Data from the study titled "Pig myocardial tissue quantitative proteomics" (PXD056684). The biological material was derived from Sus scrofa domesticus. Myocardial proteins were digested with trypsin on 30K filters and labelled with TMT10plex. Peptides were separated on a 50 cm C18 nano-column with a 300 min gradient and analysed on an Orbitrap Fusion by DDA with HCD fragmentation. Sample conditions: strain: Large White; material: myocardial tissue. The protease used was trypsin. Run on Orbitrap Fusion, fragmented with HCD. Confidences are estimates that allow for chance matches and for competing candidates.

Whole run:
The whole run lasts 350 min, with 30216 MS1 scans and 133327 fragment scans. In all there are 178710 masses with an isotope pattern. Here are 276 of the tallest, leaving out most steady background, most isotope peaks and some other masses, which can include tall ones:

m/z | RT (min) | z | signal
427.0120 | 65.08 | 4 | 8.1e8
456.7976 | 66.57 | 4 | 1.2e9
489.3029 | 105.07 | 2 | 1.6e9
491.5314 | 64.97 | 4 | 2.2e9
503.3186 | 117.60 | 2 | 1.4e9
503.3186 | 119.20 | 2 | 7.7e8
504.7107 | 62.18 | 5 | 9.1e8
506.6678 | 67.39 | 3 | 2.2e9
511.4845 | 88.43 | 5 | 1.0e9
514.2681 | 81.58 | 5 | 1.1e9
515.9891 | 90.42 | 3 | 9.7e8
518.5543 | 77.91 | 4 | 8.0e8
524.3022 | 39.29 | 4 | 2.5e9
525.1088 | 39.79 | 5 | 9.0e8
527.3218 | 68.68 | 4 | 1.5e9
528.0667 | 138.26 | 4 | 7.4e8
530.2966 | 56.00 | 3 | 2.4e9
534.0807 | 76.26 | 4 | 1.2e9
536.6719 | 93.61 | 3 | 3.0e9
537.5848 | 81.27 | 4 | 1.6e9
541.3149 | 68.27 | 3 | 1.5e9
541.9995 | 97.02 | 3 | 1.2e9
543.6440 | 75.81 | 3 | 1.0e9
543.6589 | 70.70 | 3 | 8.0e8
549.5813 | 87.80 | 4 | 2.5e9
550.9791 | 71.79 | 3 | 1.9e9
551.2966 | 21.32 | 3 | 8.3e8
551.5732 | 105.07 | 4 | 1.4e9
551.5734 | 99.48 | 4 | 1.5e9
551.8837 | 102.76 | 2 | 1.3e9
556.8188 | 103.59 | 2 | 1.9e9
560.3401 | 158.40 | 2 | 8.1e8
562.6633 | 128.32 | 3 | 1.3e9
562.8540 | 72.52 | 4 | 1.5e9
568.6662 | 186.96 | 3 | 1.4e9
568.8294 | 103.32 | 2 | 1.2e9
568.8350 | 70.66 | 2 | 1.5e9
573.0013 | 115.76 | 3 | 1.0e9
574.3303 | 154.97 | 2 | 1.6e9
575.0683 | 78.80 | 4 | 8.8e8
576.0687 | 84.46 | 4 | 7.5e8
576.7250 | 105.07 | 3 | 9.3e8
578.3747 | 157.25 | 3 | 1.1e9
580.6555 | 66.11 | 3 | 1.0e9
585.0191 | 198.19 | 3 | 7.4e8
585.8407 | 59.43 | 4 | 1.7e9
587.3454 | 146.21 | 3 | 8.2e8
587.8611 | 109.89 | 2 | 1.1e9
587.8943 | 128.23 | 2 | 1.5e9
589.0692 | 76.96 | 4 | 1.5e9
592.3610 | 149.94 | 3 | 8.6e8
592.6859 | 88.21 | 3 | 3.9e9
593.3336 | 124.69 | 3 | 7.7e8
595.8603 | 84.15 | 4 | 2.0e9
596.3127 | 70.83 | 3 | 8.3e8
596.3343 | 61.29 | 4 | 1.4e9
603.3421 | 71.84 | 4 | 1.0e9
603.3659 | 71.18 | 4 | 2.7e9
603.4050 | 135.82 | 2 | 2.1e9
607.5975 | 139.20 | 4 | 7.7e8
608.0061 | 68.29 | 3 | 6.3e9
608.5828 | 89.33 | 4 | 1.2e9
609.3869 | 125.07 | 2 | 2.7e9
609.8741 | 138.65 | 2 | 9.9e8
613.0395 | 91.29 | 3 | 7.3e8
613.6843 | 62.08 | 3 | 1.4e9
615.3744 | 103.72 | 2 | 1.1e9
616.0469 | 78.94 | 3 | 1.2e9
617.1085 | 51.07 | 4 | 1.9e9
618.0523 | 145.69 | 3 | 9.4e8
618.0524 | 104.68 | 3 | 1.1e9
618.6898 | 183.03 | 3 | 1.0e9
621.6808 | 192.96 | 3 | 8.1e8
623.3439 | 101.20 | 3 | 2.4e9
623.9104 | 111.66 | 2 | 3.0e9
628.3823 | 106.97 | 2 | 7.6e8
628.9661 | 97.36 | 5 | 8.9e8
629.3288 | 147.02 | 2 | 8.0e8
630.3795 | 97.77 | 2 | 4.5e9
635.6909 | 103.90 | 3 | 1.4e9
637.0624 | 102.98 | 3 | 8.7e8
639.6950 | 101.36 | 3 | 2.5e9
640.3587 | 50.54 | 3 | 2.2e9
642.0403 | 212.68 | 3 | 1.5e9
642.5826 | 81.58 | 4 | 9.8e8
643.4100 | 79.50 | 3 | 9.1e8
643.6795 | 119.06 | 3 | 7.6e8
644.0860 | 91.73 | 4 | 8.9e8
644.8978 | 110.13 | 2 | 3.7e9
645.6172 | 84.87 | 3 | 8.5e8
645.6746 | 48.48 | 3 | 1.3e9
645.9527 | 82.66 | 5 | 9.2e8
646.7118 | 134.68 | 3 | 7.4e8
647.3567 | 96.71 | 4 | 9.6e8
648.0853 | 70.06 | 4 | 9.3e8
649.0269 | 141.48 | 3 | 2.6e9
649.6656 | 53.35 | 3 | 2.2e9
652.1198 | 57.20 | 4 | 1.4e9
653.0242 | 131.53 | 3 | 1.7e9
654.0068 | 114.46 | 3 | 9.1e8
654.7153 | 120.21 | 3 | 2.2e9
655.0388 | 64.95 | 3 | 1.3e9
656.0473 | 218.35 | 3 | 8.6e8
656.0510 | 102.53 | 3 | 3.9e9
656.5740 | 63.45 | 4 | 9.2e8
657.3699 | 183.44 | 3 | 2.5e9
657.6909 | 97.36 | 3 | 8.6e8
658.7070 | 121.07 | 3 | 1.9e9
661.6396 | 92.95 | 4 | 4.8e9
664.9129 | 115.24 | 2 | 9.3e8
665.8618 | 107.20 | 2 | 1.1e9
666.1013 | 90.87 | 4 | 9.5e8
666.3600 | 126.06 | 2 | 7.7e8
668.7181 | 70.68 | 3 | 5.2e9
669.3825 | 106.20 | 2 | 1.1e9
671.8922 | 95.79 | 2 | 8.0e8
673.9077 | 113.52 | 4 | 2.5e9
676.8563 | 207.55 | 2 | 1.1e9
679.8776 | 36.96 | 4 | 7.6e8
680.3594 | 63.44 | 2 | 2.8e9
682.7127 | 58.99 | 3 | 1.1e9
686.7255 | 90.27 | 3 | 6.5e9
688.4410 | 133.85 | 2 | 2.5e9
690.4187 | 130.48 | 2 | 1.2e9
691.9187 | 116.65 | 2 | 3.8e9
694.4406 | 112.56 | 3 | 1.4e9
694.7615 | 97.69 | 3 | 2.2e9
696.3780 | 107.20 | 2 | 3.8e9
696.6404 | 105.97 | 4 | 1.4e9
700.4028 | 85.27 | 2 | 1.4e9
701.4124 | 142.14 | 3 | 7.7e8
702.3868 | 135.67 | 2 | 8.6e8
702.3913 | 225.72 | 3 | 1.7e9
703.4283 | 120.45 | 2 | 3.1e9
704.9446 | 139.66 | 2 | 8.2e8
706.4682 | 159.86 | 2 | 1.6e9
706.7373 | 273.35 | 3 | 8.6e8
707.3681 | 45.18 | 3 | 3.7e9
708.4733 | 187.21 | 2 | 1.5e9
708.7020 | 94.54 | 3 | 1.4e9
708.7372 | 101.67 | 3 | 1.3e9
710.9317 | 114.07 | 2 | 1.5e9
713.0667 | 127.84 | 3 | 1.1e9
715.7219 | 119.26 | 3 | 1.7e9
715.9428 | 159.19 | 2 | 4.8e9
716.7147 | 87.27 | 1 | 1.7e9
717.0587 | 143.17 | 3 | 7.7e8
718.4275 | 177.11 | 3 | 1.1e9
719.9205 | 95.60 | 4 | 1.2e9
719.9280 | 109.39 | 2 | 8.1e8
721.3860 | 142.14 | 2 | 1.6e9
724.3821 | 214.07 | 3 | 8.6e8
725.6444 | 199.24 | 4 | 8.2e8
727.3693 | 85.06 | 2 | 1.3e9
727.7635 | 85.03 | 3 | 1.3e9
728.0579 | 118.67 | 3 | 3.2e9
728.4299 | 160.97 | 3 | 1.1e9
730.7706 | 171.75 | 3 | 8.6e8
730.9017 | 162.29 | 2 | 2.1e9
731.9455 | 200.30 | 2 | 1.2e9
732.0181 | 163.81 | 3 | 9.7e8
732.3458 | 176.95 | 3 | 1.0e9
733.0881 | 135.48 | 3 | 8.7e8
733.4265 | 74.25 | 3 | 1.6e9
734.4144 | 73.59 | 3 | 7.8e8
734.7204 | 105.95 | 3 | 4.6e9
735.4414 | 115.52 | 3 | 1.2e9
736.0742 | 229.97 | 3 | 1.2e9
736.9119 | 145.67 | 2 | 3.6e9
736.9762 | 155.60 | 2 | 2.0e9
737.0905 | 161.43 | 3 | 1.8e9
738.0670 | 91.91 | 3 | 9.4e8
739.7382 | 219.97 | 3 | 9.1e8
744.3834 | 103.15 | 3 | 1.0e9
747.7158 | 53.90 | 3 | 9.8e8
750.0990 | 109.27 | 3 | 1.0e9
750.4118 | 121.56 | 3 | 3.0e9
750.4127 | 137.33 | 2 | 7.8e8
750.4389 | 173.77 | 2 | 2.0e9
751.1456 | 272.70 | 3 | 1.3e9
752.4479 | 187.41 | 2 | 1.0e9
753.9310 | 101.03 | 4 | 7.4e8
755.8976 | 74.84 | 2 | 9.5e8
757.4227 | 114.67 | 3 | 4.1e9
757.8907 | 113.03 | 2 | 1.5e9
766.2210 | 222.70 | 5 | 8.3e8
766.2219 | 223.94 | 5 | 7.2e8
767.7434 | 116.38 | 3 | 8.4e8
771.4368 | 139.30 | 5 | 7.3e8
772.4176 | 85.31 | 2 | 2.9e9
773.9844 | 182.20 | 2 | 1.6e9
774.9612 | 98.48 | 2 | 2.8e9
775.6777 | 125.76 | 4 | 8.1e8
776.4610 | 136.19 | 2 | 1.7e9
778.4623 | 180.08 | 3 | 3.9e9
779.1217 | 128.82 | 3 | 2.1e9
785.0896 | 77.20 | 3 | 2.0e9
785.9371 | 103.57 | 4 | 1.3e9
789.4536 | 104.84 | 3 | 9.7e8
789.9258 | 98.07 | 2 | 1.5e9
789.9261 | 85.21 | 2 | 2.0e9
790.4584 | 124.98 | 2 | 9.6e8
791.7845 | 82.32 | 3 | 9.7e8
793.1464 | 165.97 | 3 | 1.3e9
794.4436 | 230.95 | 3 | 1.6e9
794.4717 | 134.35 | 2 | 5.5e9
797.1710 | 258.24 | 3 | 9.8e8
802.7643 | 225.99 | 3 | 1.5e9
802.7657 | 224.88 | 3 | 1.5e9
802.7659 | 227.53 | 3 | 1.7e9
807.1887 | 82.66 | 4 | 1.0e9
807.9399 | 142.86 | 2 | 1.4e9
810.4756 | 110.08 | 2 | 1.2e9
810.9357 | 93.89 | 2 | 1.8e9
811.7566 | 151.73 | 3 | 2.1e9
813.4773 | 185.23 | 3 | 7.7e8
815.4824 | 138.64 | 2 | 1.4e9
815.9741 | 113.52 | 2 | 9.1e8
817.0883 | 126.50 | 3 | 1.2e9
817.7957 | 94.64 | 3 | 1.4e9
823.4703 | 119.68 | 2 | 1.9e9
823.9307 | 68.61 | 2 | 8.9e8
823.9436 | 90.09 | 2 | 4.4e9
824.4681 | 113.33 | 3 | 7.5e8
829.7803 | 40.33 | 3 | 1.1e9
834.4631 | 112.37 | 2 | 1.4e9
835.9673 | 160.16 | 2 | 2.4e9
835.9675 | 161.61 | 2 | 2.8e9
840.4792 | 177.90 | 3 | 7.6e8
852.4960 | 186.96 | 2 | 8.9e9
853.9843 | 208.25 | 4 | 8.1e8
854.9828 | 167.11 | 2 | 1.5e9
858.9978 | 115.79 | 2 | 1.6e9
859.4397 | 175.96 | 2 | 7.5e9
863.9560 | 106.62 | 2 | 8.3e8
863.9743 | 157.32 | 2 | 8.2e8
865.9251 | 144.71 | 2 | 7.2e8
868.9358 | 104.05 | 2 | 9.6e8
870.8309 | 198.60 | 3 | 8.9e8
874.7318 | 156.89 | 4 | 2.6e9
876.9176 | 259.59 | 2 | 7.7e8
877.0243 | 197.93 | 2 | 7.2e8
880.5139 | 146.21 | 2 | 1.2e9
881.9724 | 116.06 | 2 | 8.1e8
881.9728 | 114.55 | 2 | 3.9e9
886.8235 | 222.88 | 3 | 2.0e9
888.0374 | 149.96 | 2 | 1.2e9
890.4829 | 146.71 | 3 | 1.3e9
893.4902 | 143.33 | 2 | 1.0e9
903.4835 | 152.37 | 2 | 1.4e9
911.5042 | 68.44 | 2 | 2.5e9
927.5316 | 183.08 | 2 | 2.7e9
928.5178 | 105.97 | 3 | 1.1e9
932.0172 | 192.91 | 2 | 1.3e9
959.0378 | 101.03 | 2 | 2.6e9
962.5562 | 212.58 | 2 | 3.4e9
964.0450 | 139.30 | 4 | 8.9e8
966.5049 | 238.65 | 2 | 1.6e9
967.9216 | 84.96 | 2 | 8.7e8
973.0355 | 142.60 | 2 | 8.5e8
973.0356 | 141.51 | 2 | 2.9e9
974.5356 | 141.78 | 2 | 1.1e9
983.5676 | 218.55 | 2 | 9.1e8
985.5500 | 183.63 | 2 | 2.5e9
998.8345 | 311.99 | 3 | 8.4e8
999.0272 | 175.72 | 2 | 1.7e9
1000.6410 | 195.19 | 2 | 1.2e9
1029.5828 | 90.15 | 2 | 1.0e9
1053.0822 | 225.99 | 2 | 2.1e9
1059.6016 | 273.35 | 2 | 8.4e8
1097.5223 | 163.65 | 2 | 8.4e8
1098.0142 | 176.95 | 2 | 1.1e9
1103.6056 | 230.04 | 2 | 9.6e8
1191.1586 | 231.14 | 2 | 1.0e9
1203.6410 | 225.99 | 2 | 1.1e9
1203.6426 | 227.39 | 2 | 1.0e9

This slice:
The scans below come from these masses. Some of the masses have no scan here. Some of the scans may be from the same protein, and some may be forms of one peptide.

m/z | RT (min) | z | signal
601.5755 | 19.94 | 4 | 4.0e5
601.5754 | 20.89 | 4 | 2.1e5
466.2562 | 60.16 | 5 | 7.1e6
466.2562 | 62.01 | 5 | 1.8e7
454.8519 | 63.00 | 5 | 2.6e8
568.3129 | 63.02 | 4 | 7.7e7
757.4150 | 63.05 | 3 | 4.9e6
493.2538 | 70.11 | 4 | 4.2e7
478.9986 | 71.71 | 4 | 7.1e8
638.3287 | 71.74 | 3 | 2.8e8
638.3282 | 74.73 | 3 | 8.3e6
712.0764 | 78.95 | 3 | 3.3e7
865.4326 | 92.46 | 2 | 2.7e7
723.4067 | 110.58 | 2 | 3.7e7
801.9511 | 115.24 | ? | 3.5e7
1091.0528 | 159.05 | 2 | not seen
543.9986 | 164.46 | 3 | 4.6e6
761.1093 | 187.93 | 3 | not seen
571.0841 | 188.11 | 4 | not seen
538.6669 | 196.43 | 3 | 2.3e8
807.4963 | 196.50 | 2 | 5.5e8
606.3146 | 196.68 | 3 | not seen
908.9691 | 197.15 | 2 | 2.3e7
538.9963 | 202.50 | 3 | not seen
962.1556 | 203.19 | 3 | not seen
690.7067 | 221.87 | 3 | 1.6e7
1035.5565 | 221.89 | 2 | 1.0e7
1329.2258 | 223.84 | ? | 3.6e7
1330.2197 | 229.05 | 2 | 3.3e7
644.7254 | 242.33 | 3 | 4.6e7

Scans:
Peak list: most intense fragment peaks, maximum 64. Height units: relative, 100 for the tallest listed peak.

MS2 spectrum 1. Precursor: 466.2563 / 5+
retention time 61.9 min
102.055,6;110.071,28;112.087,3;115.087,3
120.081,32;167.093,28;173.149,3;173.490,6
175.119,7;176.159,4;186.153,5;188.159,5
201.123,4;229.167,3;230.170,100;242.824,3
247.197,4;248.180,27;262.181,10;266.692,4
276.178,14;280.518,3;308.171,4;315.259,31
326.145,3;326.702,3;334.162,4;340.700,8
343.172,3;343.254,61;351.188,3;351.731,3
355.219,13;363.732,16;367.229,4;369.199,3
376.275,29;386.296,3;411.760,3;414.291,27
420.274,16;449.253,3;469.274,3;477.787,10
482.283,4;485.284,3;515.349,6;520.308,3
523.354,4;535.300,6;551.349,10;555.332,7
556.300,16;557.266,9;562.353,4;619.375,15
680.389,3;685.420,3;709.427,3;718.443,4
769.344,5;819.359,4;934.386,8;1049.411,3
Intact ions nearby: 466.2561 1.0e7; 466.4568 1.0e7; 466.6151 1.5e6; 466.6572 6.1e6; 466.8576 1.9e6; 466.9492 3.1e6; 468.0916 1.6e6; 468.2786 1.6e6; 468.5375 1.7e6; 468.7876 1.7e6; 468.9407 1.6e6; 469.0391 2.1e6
Best candidate: [TMT6plex]-IPDGERVDFDDIH[Carbamidomethyl]RK[TMT6plex]
Conf.: 0.90
Alternatives: none found
Protein: Troponin T, cardiac muscle (Tnnt2, H8WGD3)
Fragment matches:
ion	m/z
imm. E	102.055
imm. H	110.071
imm. R-NH3	112.087
imm. F	120.081
whole tag	230.170
y3^3+	242.824
y2^2+	266.692
y4^3+	280.518
internal-IH[Carbamidomethyl]	308.171
a1	315.259
internal-GER	343.172
b1	343.254
internal-H[Carbamidomethyl]R	351.188
y3-NH3^2+	355.219
y3^2+	363.732
y1	376.275
y4-NH3^2+	411.760
y4^2+	420.274
b6^2+	449.253
y5-NH3^2+	469.274
y5^2+	477.787
y2-NH3	515.349
y6^2+	535.300
b3	555.332
b8^2+	556.300
y3-NH3	709.427

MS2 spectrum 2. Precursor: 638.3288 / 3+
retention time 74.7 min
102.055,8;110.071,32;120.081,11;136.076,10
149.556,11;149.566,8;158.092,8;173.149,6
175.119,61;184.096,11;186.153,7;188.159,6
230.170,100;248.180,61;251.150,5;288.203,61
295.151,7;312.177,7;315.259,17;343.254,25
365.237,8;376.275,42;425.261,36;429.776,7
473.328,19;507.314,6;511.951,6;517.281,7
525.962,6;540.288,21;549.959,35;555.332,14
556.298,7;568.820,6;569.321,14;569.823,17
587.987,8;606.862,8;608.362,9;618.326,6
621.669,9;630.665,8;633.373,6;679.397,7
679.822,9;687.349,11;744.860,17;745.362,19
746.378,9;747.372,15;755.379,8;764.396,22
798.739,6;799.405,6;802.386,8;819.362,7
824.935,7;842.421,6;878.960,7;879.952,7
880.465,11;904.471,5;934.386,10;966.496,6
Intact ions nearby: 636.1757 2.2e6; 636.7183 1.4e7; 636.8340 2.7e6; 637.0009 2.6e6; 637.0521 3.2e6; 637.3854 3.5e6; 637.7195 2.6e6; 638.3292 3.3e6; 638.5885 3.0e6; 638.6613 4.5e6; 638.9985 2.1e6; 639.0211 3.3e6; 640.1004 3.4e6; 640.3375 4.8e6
Compared with scan 1, this peptide measures about 414.28 Da lighter. The peaks in common include that scan's b1, b3 and b8^2+.
Best candidate: [TMT6plex]-IPDGERVDFDDIHR
Conf.: 0.99
Alternatives: none found
Protein: Troponin T, cardiac muscle (Tnnt2, H8WGD3)
Fragment matches:
ion	m/z
imm. E	102.055
imm. H	110.071
imm. F	120.081
y1-NH3	158.092
y1	175.119
whole tag	230.170
y2-NH3	295.151
y2	312.177
a1	315.259
b1	343.254
y3	425.261
y4	540.288
b3	555.332
b8^2+	556.298
y11^2+	679.822
b10^2+	687.349
b11^2+	744.860
b11^2+ isotope	745.362
y6	802.386
b6-NH3	880.465

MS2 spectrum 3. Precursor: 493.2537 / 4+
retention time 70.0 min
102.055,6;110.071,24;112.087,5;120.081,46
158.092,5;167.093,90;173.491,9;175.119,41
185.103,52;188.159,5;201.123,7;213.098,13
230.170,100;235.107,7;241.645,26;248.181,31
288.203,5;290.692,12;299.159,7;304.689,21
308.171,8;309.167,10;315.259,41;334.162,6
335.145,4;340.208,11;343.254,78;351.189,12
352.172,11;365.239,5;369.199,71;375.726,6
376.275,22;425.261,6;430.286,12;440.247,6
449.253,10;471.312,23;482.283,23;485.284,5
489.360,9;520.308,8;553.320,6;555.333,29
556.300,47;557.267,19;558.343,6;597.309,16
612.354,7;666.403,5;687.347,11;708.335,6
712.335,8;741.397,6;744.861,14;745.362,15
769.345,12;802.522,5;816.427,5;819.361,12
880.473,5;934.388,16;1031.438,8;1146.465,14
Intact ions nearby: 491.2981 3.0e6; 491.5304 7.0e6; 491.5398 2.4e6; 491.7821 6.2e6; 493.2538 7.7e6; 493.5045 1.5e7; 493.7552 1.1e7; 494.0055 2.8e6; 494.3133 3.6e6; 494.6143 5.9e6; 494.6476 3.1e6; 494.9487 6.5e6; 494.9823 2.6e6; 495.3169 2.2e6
Relative to scan 2, this peptide measures about 57.02 Da heavier. Recurring here: scan 2's b1, b3, b8^2+, b10^2+, b11^2+ and y1. Moved by the same mass, divided by the ion's charge: that scan's y2 to 369.199, y3 to 482.283, y4 to 597.309, y11^2+ to 708.335.
Best candidate: [TMT6plex]-IPDGERVDFDDIH[Carbamidomethyl]R
Conf.: 0.90
Alternatives: none found
Protein: Troponin T, cardiac muscle (Tnnt2, H8WGD3)
Fragment matches:
ion	m/z
imm. E	102.055
imm. H	110.071
imm. R-NH3	112.087
imm. F	120.081
y1-NH3	158.092
y1	175.119
y2^2+	185.103
whole tag	230.170
y3^2+	241.645
y4^2+	299.159
internal-IH[Carbamidomethyl]	308.171
a1	315.259
b1	343.254
y2-H2O	351.189
y2-NH3	352.172
y2	369.199
b6-H2O^2+	440.247
b6^2+	449.253
y3	482.283
b3	555.333
b8^2+	556.300
y4	597.309
b4	612.354
b10^2+	687.347
y11^2+	708.335
y5	712.335
b5	741.397
b11^2+	744.861
b11^2+ isotope	745.362
b6-NH3	880.473

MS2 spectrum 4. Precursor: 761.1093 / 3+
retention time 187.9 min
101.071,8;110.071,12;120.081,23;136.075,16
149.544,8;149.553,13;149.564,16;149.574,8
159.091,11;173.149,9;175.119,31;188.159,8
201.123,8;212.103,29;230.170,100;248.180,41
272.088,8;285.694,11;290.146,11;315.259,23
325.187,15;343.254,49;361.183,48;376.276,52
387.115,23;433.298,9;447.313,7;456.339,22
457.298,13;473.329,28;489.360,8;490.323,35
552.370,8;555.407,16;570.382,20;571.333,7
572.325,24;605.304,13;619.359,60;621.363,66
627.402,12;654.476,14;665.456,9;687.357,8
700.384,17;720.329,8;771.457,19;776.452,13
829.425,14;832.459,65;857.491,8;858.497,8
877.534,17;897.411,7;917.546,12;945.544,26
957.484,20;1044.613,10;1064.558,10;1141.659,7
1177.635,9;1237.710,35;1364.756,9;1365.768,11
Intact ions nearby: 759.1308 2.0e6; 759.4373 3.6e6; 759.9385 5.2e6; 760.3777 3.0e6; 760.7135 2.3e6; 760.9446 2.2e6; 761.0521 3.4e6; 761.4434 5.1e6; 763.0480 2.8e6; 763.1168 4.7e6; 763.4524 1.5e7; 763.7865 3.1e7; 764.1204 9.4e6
Best candidate: [TMT6plex]-LFMPNLVPPK[TMT6plex]IPDGER
Conf.: 0.99
Alternatives: none found
Protein: Troponin T, cardiac muscle (Tnnt2, H8WGD3)
Fragment matches:
ion	m/z
imm. F	120.081
y1	175.119
whole tag	230.170
a1	315.259
internal-PNL	325.187
b1	343.254
y3	361.183
b2	490.323
internal-PPK[TMT6plex]	552.370
y9^2+	619.359
b3	621.363
internal-PPK[TMT6plex]I	665.456
b5	832.459
internal-PPK[TMT6plex]IPD	877.534
a6	917.546
b6	945.544
b7	1044.613
b8	1141.659
y9	1237.710

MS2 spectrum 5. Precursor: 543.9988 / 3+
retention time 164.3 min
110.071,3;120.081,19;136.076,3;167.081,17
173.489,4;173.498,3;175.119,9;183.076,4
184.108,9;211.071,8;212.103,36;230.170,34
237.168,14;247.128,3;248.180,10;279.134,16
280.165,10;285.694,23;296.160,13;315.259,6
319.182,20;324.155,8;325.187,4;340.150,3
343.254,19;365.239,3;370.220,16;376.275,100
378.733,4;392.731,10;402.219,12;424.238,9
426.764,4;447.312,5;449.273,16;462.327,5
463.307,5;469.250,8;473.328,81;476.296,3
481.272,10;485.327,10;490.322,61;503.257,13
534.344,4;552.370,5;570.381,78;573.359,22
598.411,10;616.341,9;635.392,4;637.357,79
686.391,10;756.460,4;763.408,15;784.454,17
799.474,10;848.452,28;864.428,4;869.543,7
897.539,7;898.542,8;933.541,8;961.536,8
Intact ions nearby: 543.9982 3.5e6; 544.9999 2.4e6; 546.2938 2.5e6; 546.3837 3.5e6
Best candidate: [TMT6plex]-LFM[Oxidation]PNLVPPK[TMT6plex]
Conf.: 0.99
Alternatives: none found
Protein: Troponin T, cardiac muscle (Tnnt2, H8WGD3)
Fragment matches:
ion	m/z
imm. F	120.081
internal-PN-CO	184.108
internal-PN	212.103
whole tag	230.170
y2^2+	237.168
y3^2+	285.694
a1	315.259
internal-PNL	325.187
b1	343.254
y1	376.275
a2	462.327
y2	473.328
b2	490.322
y3-H2O	552.370
y3	570.381
b3-CH4SO	573.359
b3	637.357
b5-CH4SO	784.454
b5	848.452
b6-CH4SO	897.539
b6-CH4SO isotope	898.542
a6	933.541
b6	961.536

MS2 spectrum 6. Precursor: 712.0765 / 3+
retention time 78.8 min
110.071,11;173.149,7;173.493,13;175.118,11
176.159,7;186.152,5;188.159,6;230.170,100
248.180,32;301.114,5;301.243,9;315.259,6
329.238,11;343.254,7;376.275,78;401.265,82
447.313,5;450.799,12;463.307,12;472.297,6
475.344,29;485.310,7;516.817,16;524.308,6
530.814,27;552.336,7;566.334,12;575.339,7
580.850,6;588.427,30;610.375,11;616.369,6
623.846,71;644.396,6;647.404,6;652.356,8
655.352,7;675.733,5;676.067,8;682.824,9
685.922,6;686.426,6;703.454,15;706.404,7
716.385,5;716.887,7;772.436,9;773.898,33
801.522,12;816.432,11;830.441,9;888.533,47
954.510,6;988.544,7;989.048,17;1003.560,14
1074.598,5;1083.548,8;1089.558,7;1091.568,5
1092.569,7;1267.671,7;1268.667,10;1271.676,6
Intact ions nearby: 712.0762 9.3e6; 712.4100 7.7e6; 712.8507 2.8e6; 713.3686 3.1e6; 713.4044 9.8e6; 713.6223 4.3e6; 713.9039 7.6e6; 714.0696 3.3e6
Best candidate: [TMT6plex]-VK[TMT6plex]DVC[Carbamidomethyl]AN[Deamidated]GQDLVK[TMT6plex]
Conf.: 0.99
Alternatives: none found
Protein: Spectrin alpha chain, non-erythrocytic 1 (SPTAN1, A0A8D1ZZX4)
Fragment matches:
ion	m/z
whole tag	230.170
internal-N[Deamidated]GQ	301.114
a1	301.243
b1	329.238
y1	376.275
b3^2+	401.265
b4^2+	450.799
y2	475.344
b5^2+	530.814
b6^2+	566.334
y3	588.427
b7^2+	623.846
b8^2+	652.356
y4-NH3	686.426
y4	703.454
precursor-NH3^3+	706.404
b9^2+	716.385
b9^2+ isotope	716.887
b10^2+	773.898
b3	801.522
b11^2+	830.441
y6	888.533
y7	1003.560
y8	1074.598

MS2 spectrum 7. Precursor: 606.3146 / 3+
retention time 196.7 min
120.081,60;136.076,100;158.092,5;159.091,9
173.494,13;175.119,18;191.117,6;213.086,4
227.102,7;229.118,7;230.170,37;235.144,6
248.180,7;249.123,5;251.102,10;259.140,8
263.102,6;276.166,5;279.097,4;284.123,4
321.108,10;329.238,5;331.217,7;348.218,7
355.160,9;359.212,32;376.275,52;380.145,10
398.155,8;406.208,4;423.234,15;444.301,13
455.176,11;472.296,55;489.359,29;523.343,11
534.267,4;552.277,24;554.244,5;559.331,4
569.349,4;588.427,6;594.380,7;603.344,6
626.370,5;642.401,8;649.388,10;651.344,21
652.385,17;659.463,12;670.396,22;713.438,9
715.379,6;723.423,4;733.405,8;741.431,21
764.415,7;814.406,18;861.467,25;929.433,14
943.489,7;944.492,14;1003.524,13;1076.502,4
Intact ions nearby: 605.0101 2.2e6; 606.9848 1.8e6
Best candidate: [TMT6plex]-ELPTAFDYVEFTR
Conf.: 0.99
Alternatives: none found
Protein: Spectrin alpha chain, non-erythrocytic 1 (SPTAN1, A0A8D1ZZX4)
Fragment matches:
ion	m/z
imm. F	120.081
imm. Y	136.076
y1-NH3	158.092
y1	175.119
internal-VE	229.118
whole tag	230.170
internal-FT	249.123
internal-DY-CO	251.102
y2-NH3	259.140
internal-FD	263.102
y2	276.166
internal-DY	279.097
a1	331.217
b1	359.212
y3-NH3	406.208
y3	423.234
a2	444.301
b2	472.296
y4-H2O	534.267
y4	552.277
b3	569.349
a4	642.401
y5	651.344
b4-H2O	652.385
b4	670.396
a5	713.438
b5-H2O	723.423
b5	741.431
y6	814.406
y7	929.433
b7	1003.524
y8	1076.502

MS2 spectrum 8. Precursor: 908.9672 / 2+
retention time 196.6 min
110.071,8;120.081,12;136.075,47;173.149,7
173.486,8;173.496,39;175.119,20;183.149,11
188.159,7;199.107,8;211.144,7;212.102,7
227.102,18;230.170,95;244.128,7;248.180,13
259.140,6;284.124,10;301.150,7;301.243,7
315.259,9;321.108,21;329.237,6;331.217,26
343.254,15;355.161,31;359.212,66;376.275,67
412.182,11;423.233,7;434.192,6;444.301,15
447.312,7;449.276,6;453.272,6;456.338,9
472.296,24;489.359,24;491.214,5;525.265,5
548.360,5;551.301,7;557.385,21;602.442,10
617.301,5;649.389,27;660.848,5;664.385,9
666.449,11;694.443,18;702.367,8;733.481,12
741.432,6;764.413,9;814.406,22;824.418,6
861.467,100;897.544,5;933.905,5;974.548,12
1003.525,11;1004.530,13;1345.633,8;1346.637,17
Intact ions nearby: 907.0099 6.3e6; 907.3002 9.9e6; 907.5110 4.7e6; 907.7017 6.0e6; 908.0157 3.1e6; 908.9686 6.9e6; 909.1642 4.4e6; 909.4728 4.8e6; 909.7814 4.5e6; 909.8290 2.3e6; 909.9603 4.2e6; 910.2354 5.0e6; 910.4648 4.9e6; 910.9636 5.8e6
The same neutral mass as scan 7, at another charge and at about the same time. Shared peaks include scan 7's b1, b2, b5, b7, y1, y3 and y6.
Best candidate: [TMT6plex]-ELPTAFDYVEFTR
Conf.: 0.99
Alternatives: none found
Protein: Spectrin alpha chain, non-erythrocytic 1 (SPTAN1, A0A8D1ZZX4)
Fragment matches:
ion	m/z
imm. F	120.081
imm. Y	136.075
y1	175.119
whole tag	230.170
y2-NH3	259.140
a1	331.217
b1	359.212
y3	423.233
a2	444.301
b2	472.296
b5	741.432
y6	814.406
b7	1003.525
b7 isotope	1004.530
y11	1345.633

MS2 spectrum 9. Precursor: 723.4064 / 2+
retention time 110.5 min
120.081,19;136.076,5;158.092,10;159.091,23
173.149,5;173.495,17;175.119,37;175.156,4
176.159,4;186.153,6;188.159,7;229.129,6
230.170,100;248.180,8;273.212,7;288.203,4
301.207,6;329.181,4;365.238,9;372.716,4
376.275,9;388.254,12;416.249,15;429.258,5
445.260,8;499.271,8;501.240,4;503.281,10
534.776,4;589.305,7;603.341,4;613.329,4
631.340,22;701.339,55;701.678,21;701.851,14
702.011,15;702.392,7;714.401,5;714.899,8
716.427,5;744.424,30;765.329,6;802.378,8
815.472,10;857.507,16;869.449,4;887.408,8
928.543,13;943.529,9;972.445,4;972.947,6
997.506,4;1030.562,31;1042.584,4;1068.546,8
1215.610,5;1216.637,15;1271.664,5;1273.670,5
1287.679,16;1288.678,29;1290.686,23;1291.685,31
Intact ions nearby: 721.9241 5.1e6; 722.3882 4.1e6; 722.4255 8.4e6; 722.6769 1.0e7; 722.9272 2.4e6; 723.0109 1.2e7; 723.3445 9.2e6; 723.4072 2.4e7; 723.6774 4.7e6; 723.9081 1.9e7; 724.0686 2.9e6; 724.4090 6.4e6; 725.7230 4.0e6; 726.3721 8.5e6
Best candidate: [TMT6plex]-WSQLLANSAAR
Conf.: 0.99
Alternatives: none found
Protein: Spectrin alpha chain, non-erythrocytic 1 (SPTAN1, A0A8D1ZZX4)
Fragment matches:
ion	m/z
y1-NH3	158.092
imm. W	159.091
y1	175.119
y2-NH3	229.129
whole tag	230.170
internal-SQL	329.181
a1	388.254
b1	416.249
y5-NH3	501.240
b2	503.281
y6	589.305
a3	603.341
b3-H2O	613.329
b3	631.340
y7	702.392
precursor-H2O^2+	714.401
precursor-NH3^2+	714.899
a4	716.427
b4	744.424
y8	815.472
b5	857.507
b6	928.543
y9	943.529
y10	1030.562
b7	1042.584

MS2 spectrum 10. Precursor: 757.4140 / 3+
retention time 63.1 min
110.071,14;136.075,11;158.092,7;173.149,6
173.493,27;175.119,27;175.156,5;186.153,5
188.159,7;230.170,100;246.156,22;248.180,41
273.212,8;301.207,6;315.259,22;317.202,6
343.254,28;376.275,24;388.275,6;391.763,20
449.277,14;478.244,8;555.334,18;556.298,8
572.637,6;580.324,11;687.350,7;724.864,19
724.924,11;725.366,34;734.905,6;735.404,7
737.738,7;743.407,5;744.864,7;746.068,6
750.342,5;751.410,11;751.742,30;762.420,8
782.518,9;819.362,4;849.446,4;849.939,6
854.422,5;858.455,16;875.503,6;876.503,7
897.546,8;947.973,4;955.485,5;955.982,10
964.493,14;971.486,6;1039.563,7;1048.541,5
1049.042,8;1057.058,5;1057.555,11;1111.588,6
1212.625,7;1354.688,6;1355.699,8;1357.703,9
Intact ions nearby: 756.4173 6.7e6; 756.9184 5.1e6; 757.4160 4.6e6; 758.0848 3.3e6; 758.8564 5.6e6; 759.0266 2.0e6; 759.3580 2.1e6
Against scan 1, this peptide measures about 57.02 Da lighter. The peaks in common include scan 1's b1, b3, b8^2+ and y1. Shifted by that mass, divided by the ion's charge: scan 1's y4^2+ to 391.763, y5^2+ to 449.277.
Best candidate: [TMT6plex]-IPDGERVDFDDIHRK[TMT6plex]
Conf.: 0.90
Alternatives: none found
Protein: Troponin T, cardiac muscle (Tnnt2, H8WGD3)
Fragment matches:
ion	m/z
imm. H	110.071
whole tag	230.170
a1	315.259
b1	343.254
y1	376.275
y4^2+	391.763
y5^2+	449.277
b3	555.334
b8^2+	556.298
y12^3+	572.637
y7^2+	580.324
b10^2+	687.350
b11^2+	744.864
precursor-H2O^3+	751.410
precursor-NH3^3+	751.742
y4	782.518
y12-H2O^2+	849.446
y12-NH3^2+	849.939
y12^2+	858.455
y5	897.546
y14-H2O^2+	955.485
y14-NH3^2+	955.982
y14^2+	964.493
b8	1111.588

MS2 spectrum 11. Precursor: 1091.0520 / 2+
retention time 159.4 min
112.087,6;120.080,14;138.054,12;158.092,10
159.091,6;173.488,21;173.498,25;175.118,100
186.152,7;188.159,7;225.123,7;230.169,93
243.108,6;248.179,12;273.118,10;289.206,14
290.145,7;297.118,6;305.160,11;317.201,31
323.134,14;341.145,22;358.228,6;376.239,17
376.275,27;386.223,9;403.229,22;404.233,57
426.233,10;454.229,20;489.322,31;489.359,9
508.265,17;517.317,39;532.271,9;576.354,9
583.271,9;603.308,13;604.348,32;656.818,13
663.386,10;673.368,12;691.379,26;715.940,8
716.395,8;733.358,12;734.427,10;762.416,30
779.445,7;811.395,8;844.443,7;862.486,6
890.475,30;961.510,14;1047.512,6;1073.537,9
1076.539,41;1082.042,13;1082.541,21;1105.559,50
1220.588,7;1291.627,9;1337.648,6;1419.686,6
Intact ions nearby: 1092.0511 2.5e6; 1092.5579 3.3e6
Best candidate: [TMT6plex]-SSLSSAQADFNQLAELDR
Conf.: 0.99
Alternatives: none found
Protein: Spectrin alpha chain, non-erythrocytic 1 (SPTAN1, A0A8D1ZZX4)
Fragment matches:
ion	m/z
imm. R-NH3	112.087
imm. F	120.080
y1-NH3	158.092
y1	175.118
whole tag	230.169
internal-NQ	243.108
y2-NH3	273.118
a1	289.206
y2	290.145
b1	317.201
a2	376.239
b2-H2O	386.223
y3	403.229
b2	404.233
a3	489.322
b3	517.317
y4	532.271
a4	576.354
y5	603.308
b4	604.348
a5	663.386
b5-H2O	673.368
b5	691.379
y6	716.395
a6	734.427
b6	762.416
y7	844.443
a7	862.486
b7	890.475
b8	961.510
b9	1076.539
precursor-H2O^2+	1082.042
precursor-NH3^2+	1082.541
y9	1105.559
y10	1220.588
y11	1291.627
b11	1337.648
y12	1419.686

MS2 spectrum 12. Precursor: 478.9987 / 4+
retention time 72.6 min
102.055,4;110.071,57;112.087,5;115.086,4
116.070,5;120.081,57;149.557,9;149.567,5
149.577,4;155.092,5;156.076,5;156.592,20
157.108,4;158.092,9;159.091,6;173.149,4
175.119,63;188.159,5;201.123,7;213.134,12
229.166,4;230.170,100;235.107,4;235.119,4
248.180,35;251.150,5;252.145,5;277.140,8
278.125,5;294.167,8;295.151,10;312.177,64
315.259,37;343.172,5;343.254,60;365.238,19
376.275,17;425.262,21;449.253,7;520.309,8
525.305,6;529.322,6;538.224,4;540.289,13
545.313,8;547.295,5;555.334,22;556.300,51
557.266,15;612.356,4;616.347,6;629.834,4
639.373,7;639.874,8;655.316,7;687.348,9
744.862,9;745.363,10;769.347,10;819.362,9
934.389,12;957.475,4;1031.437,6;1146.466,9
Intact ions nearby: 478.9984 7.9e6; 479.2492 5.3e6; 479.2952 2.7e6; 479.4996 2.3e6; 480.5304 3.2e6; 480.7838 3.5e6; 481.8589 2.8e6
Same neutral mass as scan 2, in a different charge state, but 2 min earlier. Recurring here: that scan's b3, b8^2+, b10^2+, b11^2+, y1, y2, y3 and y4.
Best candidate: [TMT6plex]-IPDGERVDFDDIHR
Conf.: 0.99
Alternatives: none found
Protein: Troponin T, cardiac muscle (Tnnt2, H8WGD3)
Fragment matches:
ion	m/z
imm. E	102.055
imm. H	110.071
imm. R-NH3	112.087
imm. F	120.081
y2^2+	156.592
y1-H2O	157.108
y1-NH3	158.092
y1	175.119
y3^2+	213.134
whole tag	230.170
internal-IH	251.150
y2-H2O	294.167
y2-NH3	295.151
y2	312.177
a1	315.259
internal-GER	343.172
b1	343.254
y3	425.262
b6^2+	449.253
y4	540.289
b8-H2O^2+	547.295
b3	555.334
b8^2+	556.300
b4	612.356
b9^2+	629.834
y5	655.316
b10^2+	687.348
b11^2+	744.862
b11^2+ isotope	745.363

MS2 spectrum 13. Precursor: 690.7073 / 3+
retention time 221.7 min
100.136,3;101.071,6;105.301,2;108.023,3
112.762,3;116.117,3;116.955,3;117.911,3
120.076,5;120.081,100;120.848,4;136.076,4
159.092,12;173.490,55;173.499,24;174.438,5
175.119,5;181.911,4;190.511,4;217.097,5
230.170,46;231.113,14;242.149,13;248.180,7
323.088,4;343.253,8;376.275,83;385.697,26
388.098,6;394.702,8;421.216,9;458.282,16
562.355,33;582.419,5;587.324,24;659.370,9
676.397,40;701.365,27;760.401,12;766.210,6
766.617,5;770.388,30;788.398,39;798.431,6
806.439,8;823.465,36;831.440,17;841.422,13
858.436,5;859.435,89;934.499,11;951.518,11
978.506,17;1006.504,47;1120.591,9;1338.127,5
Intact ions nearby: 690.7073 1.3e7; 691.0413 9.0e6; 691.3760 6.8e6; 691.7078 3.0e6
Best candidate: [TMT6plex]-LDENSAFLQFNWK[TMT6plex]
Conf.: 0.99
Alternatives: none found
Protein: Spectrin alpha chain, non-erythrocytic 1 (SPTAN1, A0A8D1ZZX4)
Fragment matches:
ion	m/z
imm. Q	101.071
imm. F	120.081
imm. W	159.092
whole tag	230.170
internal-LQ	242.149
b1	343.253
y1	376.275
b2	458.282
y2	562.355
b3	587.324
y3-NH3	659.370
y3	676.397
b4	701.365
a5	760.401
b5-H2O	770.388
b5	788.398
y4-NH3	806.439
y4	823.465
a6	831.440
b6-H2O	841.422
b6	859.435
y5-NH3	934.499
y5	951.518
a7	978.506
b7	1006.504

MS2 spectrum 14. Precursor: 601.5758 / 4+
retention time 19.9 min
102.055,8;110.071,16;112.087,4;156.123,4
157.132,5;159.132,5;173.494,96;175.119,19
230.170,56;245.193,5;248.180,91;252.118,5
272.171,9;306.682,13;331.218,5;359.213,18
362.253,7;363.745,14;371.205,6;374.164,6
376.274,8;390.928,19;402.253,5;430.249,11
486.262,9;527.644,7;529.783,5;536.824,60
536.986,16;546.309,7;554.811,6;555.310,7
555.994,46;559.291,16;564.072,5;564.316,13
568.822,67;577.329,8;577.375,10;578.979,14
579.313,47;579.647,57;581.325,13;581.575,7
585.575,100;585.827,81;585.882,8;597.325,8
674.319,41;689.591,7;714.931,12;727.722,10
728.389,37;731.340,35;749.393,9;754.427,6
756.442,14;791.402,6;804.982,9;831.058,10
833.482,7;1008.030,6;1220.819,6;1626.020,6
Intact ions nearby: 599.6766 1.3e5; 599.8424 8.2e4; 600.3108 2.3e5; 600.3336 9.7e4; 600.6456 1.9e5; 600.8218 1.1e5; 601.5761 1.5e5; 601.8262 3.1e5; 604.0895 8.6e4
Best candidate: [TMT6plex]-EAEDGPM[Oxidation]EESK[TMT6plex]PK[TMT6plex]PR
Conf.: 0.99
Alternatives: none found
Protein: Troponin T, cardiac muscle (Tnnt2, H8WGD3)
Fragment matches:
ion	m/z
imm. E	102.055
imm. R-NH3	112.087
y1	175.119
whole tag	230.170
y2	272.171
a1	331.218
b1	359.213
y4^2+	363.745
y6^3+	390.928
a2	402.253
b2	430.249
b3	559.291
y11^3+	577.329
y6-NH3^2+	577.375
precursor-CH4SO^4+	585.575
precursor-CH4SO^4+ isotope	585.827
b4	674.319
y8^2+	714.931
b5	731.340

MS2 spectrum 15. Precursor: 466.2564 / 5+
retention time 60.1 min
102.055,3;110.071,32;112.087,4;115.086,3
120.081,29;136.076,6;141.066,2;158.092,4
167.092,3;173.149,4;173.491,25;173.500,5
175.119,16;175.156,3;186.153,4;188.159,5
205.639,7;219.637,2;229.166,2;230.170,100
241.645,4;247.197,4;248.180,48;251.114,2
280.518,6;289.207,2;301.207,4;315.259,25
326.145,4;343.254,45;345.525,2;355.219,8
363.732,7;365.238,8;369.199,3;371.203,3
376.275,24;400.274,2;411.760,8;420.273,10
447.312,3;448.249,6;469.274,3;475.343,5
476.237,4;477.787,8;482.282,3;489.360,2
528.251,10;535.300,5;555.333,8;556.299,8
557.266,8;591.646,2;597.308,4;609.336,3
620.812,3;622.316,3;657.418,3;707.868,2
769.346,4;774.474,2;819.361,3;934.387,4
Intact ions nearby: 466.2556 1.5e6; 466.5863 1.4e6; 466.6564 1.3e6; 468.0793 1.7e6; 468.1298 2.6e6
The same precursor as scan 1, but 2 min earlier. Recurring here: scan 1's b3, b8^2+, y1, y3^2+, y4^2+, y4^3+, y5^2+ and y6^2+.
Best candidate: [TMT6plex]-IPDGERVDFDDIH[Carbamidomethyl]RK[TMT6plex]
Conf.: 0.75
Alternatives: something else (confidence 0.25)
Protein: Troponin T, cardiac muscle (Tnnt2, H8WGD3), if the peptide is right
Fragment matches:
ion	m/z
imm. E	102.055
imm. H	110.071
imm. R-NH3	112.087
imm. F	120.081
whole tag	230.170
y4^3+	280.518
a1	315.259
b1	343.254
y3-NH3^2+	355.219
y3^2+	363.732
internal-RVD	371.203
y1	376.275
y4-NH3^2+	411.760
y4^2+	420.273
y5-NH3^2+	469.274
y5^2+	477.787
y6^2+	535.300
b3	555.333
b8^2+	556.299
y12^3+	591.646

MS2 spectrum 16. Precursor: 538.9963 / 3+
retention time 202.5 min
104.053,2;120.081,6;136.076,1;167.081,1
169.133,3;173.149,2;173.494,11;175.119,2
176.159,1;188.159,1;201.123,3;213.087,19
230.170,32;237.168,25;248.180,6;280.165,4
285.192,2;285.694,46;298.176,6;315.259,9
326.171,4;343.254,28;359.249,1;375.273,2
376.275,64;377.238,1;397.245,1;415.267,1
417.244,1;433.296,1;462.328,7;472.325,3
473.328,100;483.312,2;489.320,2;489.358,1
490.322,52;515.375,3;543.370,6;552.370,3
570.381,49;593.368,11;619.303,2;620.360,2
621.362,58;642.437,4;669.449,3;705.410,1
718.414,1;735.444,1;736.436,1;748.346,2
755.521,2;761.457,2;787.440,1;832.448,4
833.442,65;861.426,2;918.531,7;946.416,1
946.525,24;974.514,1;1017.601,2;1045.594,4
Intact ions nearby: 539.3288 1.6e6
Against scan 5, the neutral mass is about 15.01 Da lighter. Recurring here: that scan's b1, b2, y1, y2, y2^2+, y3 and y3^2+. Shifted by that mass: that scan's b5 to 833.442, b6 to 946.525.
Best candidate: [TMT6plex]-LFMPN[Deamidated]LVPPK[TMT6plex]
Conf.: 0.99
Alternatives: none found
Protein: Troponin T, cardiac muscle (Tnnt2, H8WGD3)
Fragment matches:
ion	m/z
imm. M	104.053
imm. F	120.081
internal-PN[Deamidated]	213.087
whole tag	230.170
y2^2+	237.168
y3^2+	285.694
a1	315.259
internal-PN[Deamidated]L	326.171
b1	343.254
y1-NH3	359.249
y1	376.275
a2	462.328
y2	473.328
b2	490.322
y3-H2O	552.370
y3	570.381
a3	593.368
b3	621.362
y4	669.449
b4	718.414
b5	833.442
a6	918.531
b6	946.525
a7	1017.601
b7	1045.594

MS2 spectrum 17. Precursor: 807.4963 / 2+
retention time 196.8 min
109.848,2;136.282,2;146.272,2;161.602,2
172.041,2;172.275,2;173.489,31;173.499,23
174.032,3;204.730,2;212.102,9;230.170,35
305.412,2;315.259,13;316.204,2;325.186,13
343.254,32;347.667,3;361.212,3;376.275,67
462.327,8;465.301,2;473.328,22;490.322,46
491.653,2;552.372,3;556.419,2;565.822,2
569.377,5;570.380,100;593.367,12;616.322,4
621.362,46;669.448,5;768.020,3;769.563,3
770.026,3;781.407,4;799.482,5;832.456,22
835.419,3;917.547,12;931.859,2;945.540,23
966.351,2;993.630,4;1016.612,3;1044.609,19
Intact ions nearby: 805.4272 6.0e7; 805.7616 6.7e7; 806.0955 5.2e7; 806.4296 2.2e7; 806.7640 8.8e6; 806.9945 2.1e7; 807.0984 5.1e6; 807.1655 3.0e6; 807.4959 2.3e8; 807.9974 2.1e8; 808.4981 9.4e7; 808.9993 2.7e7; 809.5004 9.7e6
Compared with scan 16, this peptide measures about 0.99 Da lighter. The peaks in common include that scan's b1, b2, b3, y1, y2, y3 and y4. Moved by the same mass: scan 16's b5 to 832.456, b6 to 945.540, b7 to 1044.609.
Best candidate: [TMT6plex]-LFMPNLVPPK[TMT6plex]
Conf.: 0.99
Alternatives: none found
Protein: Troponin T, cardiac muscle (Tnnt2, H8WGD3)
Fragment matches:
ion	m/z
internal-PN	212.102
whole tag	230.170
a1	315.259
internal-PNL	325.186
b1	343.254
y1	376.275
a2	462.327
y2	473.328
b2	490.322
y3-H2O	552.372
y3	570.380
a3	593.367
b3	621.362
y4	669.448
b5	832.456
a6	917.547
b6	945.540
y7	993.630
a7	1016.612
b7	1044.609

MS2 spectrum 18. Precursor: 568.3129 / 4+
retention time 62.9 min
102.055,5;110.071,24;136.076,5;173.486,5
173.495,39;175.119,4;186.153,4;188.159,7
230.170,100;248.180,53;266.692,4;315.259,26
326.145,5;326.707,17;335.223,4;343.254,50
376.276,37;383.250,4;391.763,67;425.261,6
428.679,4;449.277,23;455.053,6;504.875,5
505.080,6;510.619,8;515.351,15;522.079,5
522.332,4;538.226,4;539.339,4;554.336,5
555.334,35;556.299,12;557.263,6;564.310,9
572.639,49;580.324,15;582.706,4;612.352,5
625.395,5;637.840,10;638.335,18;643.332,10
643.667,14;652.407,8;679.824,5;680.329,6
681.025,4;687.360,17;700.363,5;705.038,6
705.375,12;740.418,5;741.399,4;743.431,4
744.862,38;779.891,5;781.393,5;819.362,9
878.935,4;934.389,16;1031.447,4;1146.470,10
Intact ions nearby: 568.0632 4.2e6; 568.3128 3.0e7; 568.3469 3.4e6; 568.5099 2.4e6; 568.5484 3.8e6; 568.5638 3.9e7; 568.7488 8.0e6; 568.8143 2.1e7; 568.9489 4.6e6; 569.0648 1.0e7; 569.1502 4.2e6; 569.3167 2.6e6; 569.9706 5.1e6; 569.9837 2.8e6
Same neutral mass as scan 10, in a different charge state and at about the same time. Shared peaks include that scan's b3, b8^2+, b11^2+, y1, y4^2+, y5^2+, y7^2+ and y12^3+.
Best candidate: [TMT6plex]-IPDGERVDFDDIHRK[TMT6plex]
Conf.: 0.99
Alternatives: none found
Protein: Troponin T, cardiac muscle (Tnnt2, H8WGD3)
Fragment matches:
ion	m/z
imm. E	102.055
imm. H	110.071
whole tag	230.170
y2^2+	266.692
a1	315.259
y3-NH3^2+	326.707
y3^2+	335.223
b1	343.254
y1	376.276
y4-NH3^2+	383.250
y4^2+	391.763
y5^2+	449.277
y10^3+	510.619
y2-NH3	515.351
b3	555.334
b8^2+	556.299
y12^3+	572.639
y7^2+	580.324
b4	612.352
y8^2+	637.840
y14^3+	643.332
y14^3+ isotope	643.667
y3-NH3	652.407
b5	741.399
b11^2+	744.862

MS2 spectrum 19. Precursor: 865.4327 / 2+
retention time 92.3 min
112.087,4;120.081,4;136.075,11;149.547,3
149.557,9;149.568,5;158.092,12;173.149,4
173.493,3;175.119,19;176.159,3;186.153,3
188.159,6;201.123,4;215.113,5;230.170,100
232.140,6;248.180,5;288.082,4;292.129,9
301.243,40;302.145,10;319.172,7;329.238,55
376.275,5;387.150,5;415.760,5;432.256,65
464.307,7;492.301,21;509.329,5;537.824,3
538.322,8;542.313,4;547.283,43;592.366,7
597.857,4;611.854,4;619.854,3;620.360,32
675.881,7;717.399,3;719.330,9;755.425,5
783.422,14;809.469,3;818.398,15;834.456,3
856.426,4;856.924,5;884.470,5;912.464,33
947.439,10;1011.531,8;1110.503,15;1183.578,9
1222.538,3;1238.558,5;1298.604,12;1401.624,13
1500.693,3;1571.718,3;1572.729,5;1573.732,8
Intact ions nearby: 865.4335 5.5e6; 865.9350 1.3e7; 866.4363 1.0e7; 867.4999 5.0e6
Best candidate: [TMT6plex]-VYQYEVGDDLSGR
Conf.: 0.99
Alternatives: none found
Protein: Spectrin alpha chain, non-erythrocytic 1 (SPTAN1, A0A8D1ZZX4)
Fragment matches:
ion	m/z
imm. R-NH3	112.087
imm. Y	136.075
y1-NH3	158.092
y1	175.119
internal-LS	201.123
y2-NH3	215.113
whole tag	230.170
y2	232.140
internal-GDD	288.082
internal-YQ	292.129
a1	301.243
y3-NH3	302.145
y3	319.172
b1	329.238
internal-VGDD	387.150
y4	432.256
a2	464.307
b2	492.301
y5	547.283
a3	592.366
b3	620.360
y7	719.330
a4	755.425
b4	783.422
y8	818.398
precursor-H2O^2+	856.426
precursor-NH3^2+	856.924
a5	884.470
b5	912.464
y9	947.439
b6	1011.531
y10	1110.503
b8	1183.578
y11	1238.558
b9	1298.604
y12	1401.624

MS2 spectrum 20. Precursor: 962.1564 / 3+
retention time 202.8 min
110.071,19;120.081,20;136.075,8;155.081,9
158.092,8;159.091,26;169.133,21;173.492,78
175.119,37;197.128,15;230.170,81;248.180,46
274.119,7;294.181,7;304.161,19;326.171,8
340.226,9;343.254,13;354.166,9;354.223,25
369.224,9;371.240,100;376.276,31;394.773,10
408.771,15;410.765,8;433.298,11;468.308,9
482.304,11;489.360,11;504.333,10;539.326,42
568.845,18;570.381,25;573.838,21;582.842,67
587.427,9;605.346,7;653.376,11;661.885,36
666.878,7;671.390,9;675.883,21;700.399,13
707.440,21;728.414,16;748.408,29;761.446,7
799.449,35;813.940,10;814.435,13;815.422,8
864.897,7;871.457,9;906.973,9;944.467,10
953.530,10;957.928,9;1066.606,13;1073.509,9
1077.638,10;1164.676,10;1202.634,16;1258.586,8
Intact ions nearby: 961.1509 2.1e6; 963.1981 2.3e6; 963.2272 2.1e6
Best candidate: [TMT6plex]-K[TMT6plex]ASAFNSWFENAEEDLTDPVR
Conf.: 0.99
Alternatives: none found
Protein: Spectrin alpha chain, non-erythrocytic 1 (SPTAN1, A0A8D1ZZX4)
Fragment matches:
ion	m/z
imm. F	120.081
y1-NH3	158.092
imm. W	159.091
y1	175.119
whole tag	230.170
y3	371.240
b4^2+	408.771
b5^2+	482.304
b6^2+	539.326
b7-H2O^2+	573.838
b7^2+	582.842
b1	587.427
b8-H2O^2+	666.878
b8^2+	675.883
y6	700.399
b10^2+	813.940
b10^2+ isotope	814.435
y7	815.422
y8	944.467
y9	1073.509
b6	1077.638
b7	1164.676
y11	1258.586

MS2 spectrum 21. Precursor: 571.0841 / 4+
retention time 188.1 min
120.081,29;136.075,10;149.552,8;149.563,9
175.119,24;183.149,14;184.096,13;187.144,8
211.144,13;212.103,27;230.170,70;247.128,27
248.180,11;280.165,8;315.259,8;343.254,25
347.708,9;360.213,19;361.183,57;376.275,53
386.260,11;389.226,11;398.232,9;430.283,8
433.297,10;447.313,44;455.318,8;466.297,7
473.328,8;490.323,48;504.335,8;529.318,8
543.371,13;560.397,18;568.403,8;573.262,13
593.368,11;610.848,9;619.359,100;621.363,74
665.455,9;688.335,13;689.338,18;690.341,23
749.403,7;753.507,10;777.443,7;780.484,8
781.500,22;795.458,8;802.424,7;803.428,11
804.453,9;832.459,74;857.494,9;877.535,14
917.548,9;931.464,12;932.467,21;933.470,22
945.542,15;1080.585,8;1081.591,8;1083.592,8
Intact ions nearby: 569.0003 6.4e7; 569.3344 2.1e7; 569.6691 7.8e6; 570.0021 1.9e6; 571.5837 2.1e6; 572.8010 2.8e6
Same neutral mass as scan 4, in a different charge state and at about the same time. Shared peaks include that scan's b1, b2, b3, b5, b6, y1, y3 and y9^2+.
Best candidate: [TMT6plex]-LFMPNLVPPK[TMT6plex]IPDGER
Conf.: 0.99
Alternatives: none found
Protein: Troponin T, cardiac muscle (Tnnt2, H8WGD3)
Fragment matches:
ion	m/z
imm. F	120.081
y1	175.119
whole tag	230.170
a1	315.259
b1	343.254
y3	361.183
b2	490.323
internal-PK[TMT6plex]I	568.403
y5	573.262
a3	593.368
y9-NH3^2+	610.848
y9^2+	619.359
b3	621.363
internal-PPK[TMT6plex]I	665.455
internal-PK[TMT6plex]IPD	780.484
b5	832.459
internal-PPK[TMT6plex]IPD	877.535
a6	917.548
b6	945.542

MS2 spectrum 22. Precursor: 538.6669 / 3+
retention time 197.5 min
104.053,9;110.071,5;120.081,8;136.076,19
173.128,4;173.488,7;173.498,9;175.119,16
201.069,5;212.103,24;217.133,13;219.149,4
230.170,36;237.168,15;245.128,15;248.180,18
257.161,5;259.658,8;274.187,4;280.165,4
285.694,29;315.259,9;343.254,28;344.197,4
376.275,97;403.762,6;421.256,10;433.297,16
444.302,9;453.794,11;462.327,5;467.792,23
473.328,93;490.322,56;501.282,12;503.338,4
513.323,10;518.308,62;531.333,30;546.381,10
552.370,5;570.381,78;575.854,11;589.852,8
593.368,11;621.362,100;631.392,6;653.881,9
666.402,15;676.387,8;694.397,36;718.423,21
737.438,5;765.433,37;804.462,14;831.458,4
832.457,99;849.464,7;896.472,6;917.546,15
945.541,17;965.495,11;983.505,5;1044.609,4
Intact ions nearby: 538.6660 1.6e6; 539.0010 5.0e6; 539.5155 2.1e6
The same neutral mass as scan 17, in a different charge state. Recurring here: that scan's b2, b3, b5, b6, b7, y1, y2 and y3.
Best candidate: [TMT6plex]-LFMPNLVPPK[TMT6plex]
Conf.: 0.99
Alternatives: none found
Protein: Troponin T, cardiac muscle (Tnnt2, H8WGD3)
Fragment matches:
ion	m/z
imm. M	104.053
imm. F	120.081
internal-PN	212.103
whole tag	230.170
y2^2+	237.168
y3^2+	285.694
a1	315.259
b1	343.254
y1	376.275
a2	462.327
y2	473.328
b2	490.322
y3-H2O	552.370
y3	570.381
a3	593.368
b3	621.362
a5	804.462
b5	832.457
a6	917.546
b6	945.541
b7	1044.609
Apparently also in the isolation window: [TMT6plex]-LTSYAMSIPFVR, charge 3, m/z 538.64; its peaks: y1 175.119, y2 274.187, y3 421.256, b2 444.302, y4 518.308, b3 531.333, y5 631.392, b4 694.397, y6 718.423, b5 765.433, y7 849.464, b6 896.472, b7 983.505

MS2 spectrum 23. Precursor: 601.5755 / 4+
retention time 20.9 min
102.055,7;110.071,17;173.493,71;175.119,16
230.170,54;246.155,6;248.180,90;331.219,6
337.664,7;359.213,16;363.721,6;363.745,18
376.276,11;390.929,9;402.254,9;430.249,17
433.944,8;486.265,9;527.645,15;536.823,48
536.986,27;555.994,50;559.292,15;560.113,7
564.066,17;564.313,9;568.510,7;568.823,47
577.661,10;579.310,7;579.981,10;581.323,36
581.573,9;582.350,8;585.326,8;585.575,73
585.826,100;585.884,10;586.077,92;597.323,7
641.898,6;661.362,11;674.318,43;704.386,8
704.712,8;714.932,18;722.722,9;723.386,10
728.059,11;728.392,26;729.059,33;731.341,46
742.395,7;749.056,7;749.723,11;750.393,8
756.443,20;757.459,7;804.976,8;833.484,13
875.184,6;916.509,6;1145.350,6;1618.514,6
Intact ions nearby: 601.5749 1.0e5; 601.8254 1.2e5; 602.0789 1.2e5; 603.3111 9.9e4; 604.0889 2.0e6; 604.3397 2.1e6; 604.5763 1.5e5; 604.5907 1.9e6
The same precursor as scan 14. The peaks in common include scan 14's b2, b3, b4, b5, y1, y4^2+, y6^3+ and y8^2+.
Best candidate: [TMT6plex]-EAEDGPM[Oxidation]EESK[TMT6plex]PK[TMT6plex]PR
Conf.: 0.99
Alternatives: none found
Protein: Troponin T, cardiac muscle (Tnnt2, H8WGD3)
Fragment matches:
ion	m/z
imm. E	102.055
y1	175.119
whole tag	230.170
a1	331.219
b1	359.213
y4^2+	363.745
y6^3+	390.929
a2	402.254
b2	430.249
y7^3+	433.944
b3	559.292
precursor-CH4SO^4+	585.575
precursor-CH4SO^4+ isotope	585.826
y6^2+	585.884
precursor-CH4SO^4+ 2nd isotope	586.077
precursor-NH3^4+	597.323
y7-NH3^2+	641.898
b4	674.318
y8^2+	714.932
b5	731.341

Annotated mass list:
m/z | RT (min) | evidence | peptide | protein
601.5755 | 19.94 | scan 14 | [TMT6plex]-EAEDGPM[Oxidation]EESK[TMT6plex]PK[TMT6plex]PR | Tnnt2
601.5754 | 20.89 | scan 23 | [TMT6plex]-EAEDGPM[Oxidation]EESK[TMT6plex]PK[TMT6plex]PR | Tnnt2
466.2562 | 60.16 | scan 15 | [TMT6plex]-IPDGERVDFDDIH[Carbamidomethyl]RK[TMT6plex] (uncertain) | Tnnt2, if the peptide is right
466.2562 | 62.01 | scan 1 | [TMT6plex]-IPDGERVDFDDIH[Carbamidomethyl]RK[TMT6plex] | Tnnt2
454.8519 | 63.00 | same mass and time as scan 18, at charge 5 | [TMT6plex]-IPDGERVDFDDIHRK[TMT6plex] | Tnnt2
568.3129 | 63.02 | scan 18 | [TMT6plex]-IPDGERVDFDDIHRK[TMT6plex] | Tnnt2
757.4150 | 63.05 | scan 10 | [TMT6plex]-IPDGERVDFDDIHRK[TMT6plex] | Tnnt2
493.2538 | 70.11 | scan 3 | [TMT6plex]-IPDGERVDFDDIH[Carbamidomethyl]R | Tnnt2
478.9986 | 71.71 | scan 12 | [TMT6plex]-IPDGERVDFDDIHR | Tnnt2
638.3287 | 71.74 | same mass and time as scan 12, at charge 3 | [TMT6plex]-IPDGERVDFDDIHR | Tnnt2
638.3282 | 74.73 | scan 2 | [TMT6plex]-IPDGERVDFDDIHR | Tnnt2
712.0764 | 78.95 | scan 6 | [TMT6plex]-VK[TMT6plex]DVC[Carbamidomethyl]AN[Deamidated]GQDLVK[TMT6plex] | SPTAN1
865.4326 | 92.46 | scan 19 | [TMT6plex]-VYQYEVGDDLSGR | SPTAN1
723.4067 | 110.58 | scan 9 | [TMT6plex]-WSQLLANSAAR | SPTAN1
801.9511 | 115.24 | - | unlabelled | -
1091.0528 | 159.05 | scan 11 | [TMT6plex]-SSLSSAQADFNQLAELDR | SPTAN1
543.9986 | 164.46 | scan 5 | [TMT6plex]-LFM[Oxidation]PNLVPPK[TMT6plex] | Tnnt2
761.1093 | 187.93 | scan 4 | [TMT6plex]-LFMPNLVPPK[TMT6plex]IPDGER | Tnnt2
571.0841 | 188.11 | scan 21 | [TMT6plex]-LFMPNLVPPK[TMT6plex]IPDGER | Tnnt2
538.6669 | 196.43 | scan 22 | [TMT6plex]-LFMPNLVPPK[TMT6plex] | Tnnt2
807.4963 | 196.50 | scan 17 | [TMT6plex]-LFMPNLVPPK[TMT6plex] | Tnnt2
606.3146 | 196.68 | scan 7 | [TMT6plex]-ELPTAFDYVEFTR | SPTAN1
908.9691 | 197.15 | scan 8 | [TMT6plex]-ELPTAFDYVEFTR | SPTAN1
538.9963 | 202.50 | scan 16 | [TMT6plex]-LFMPN[Deamidated]LVPPK[TMT6plex] | Tnnt2
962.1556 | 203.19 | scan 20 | [TMT6plex]-K[TMT6plex]ASAFNSWFENAEEDLTDPVR | SPTAN1
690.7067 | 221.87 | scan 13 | [TMT6plex]-LDENSAFLQFNWK[TMT6plex] | SPTAN1
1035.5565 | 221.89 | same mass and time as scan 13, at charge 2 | [TMT6plex]-LDENSAFLQFNWK[TMT6plex] | SPTAN1
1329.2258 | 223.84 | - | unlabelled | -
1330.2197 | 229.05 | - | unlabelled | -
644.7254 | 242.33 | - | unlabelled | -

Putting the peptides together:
- Scans 1, 2, 3, 4, 5, 10, 12, 14, 16, 17, 18, 21, 22 and 23: 5 peptides of Troponin T, cardiac muscle (Tnnt2, H8WGD3). These scans cover residues 64-103 of its 297 residues. Scan 15 may belong here too.
- Scans 6, 7, 8, 9, 11, 13, 19 and 20: 7 peptides of Spectrin alpha chain, non-erythrocytic 1 (SPTAN1, A0A8D1ZZX4). These scans cover residues 1943-1955, 1989-2001, 2082-2092, 2116-2136, 2155-2172, 2257-2269 and 2493-2505 of its 2510 residues.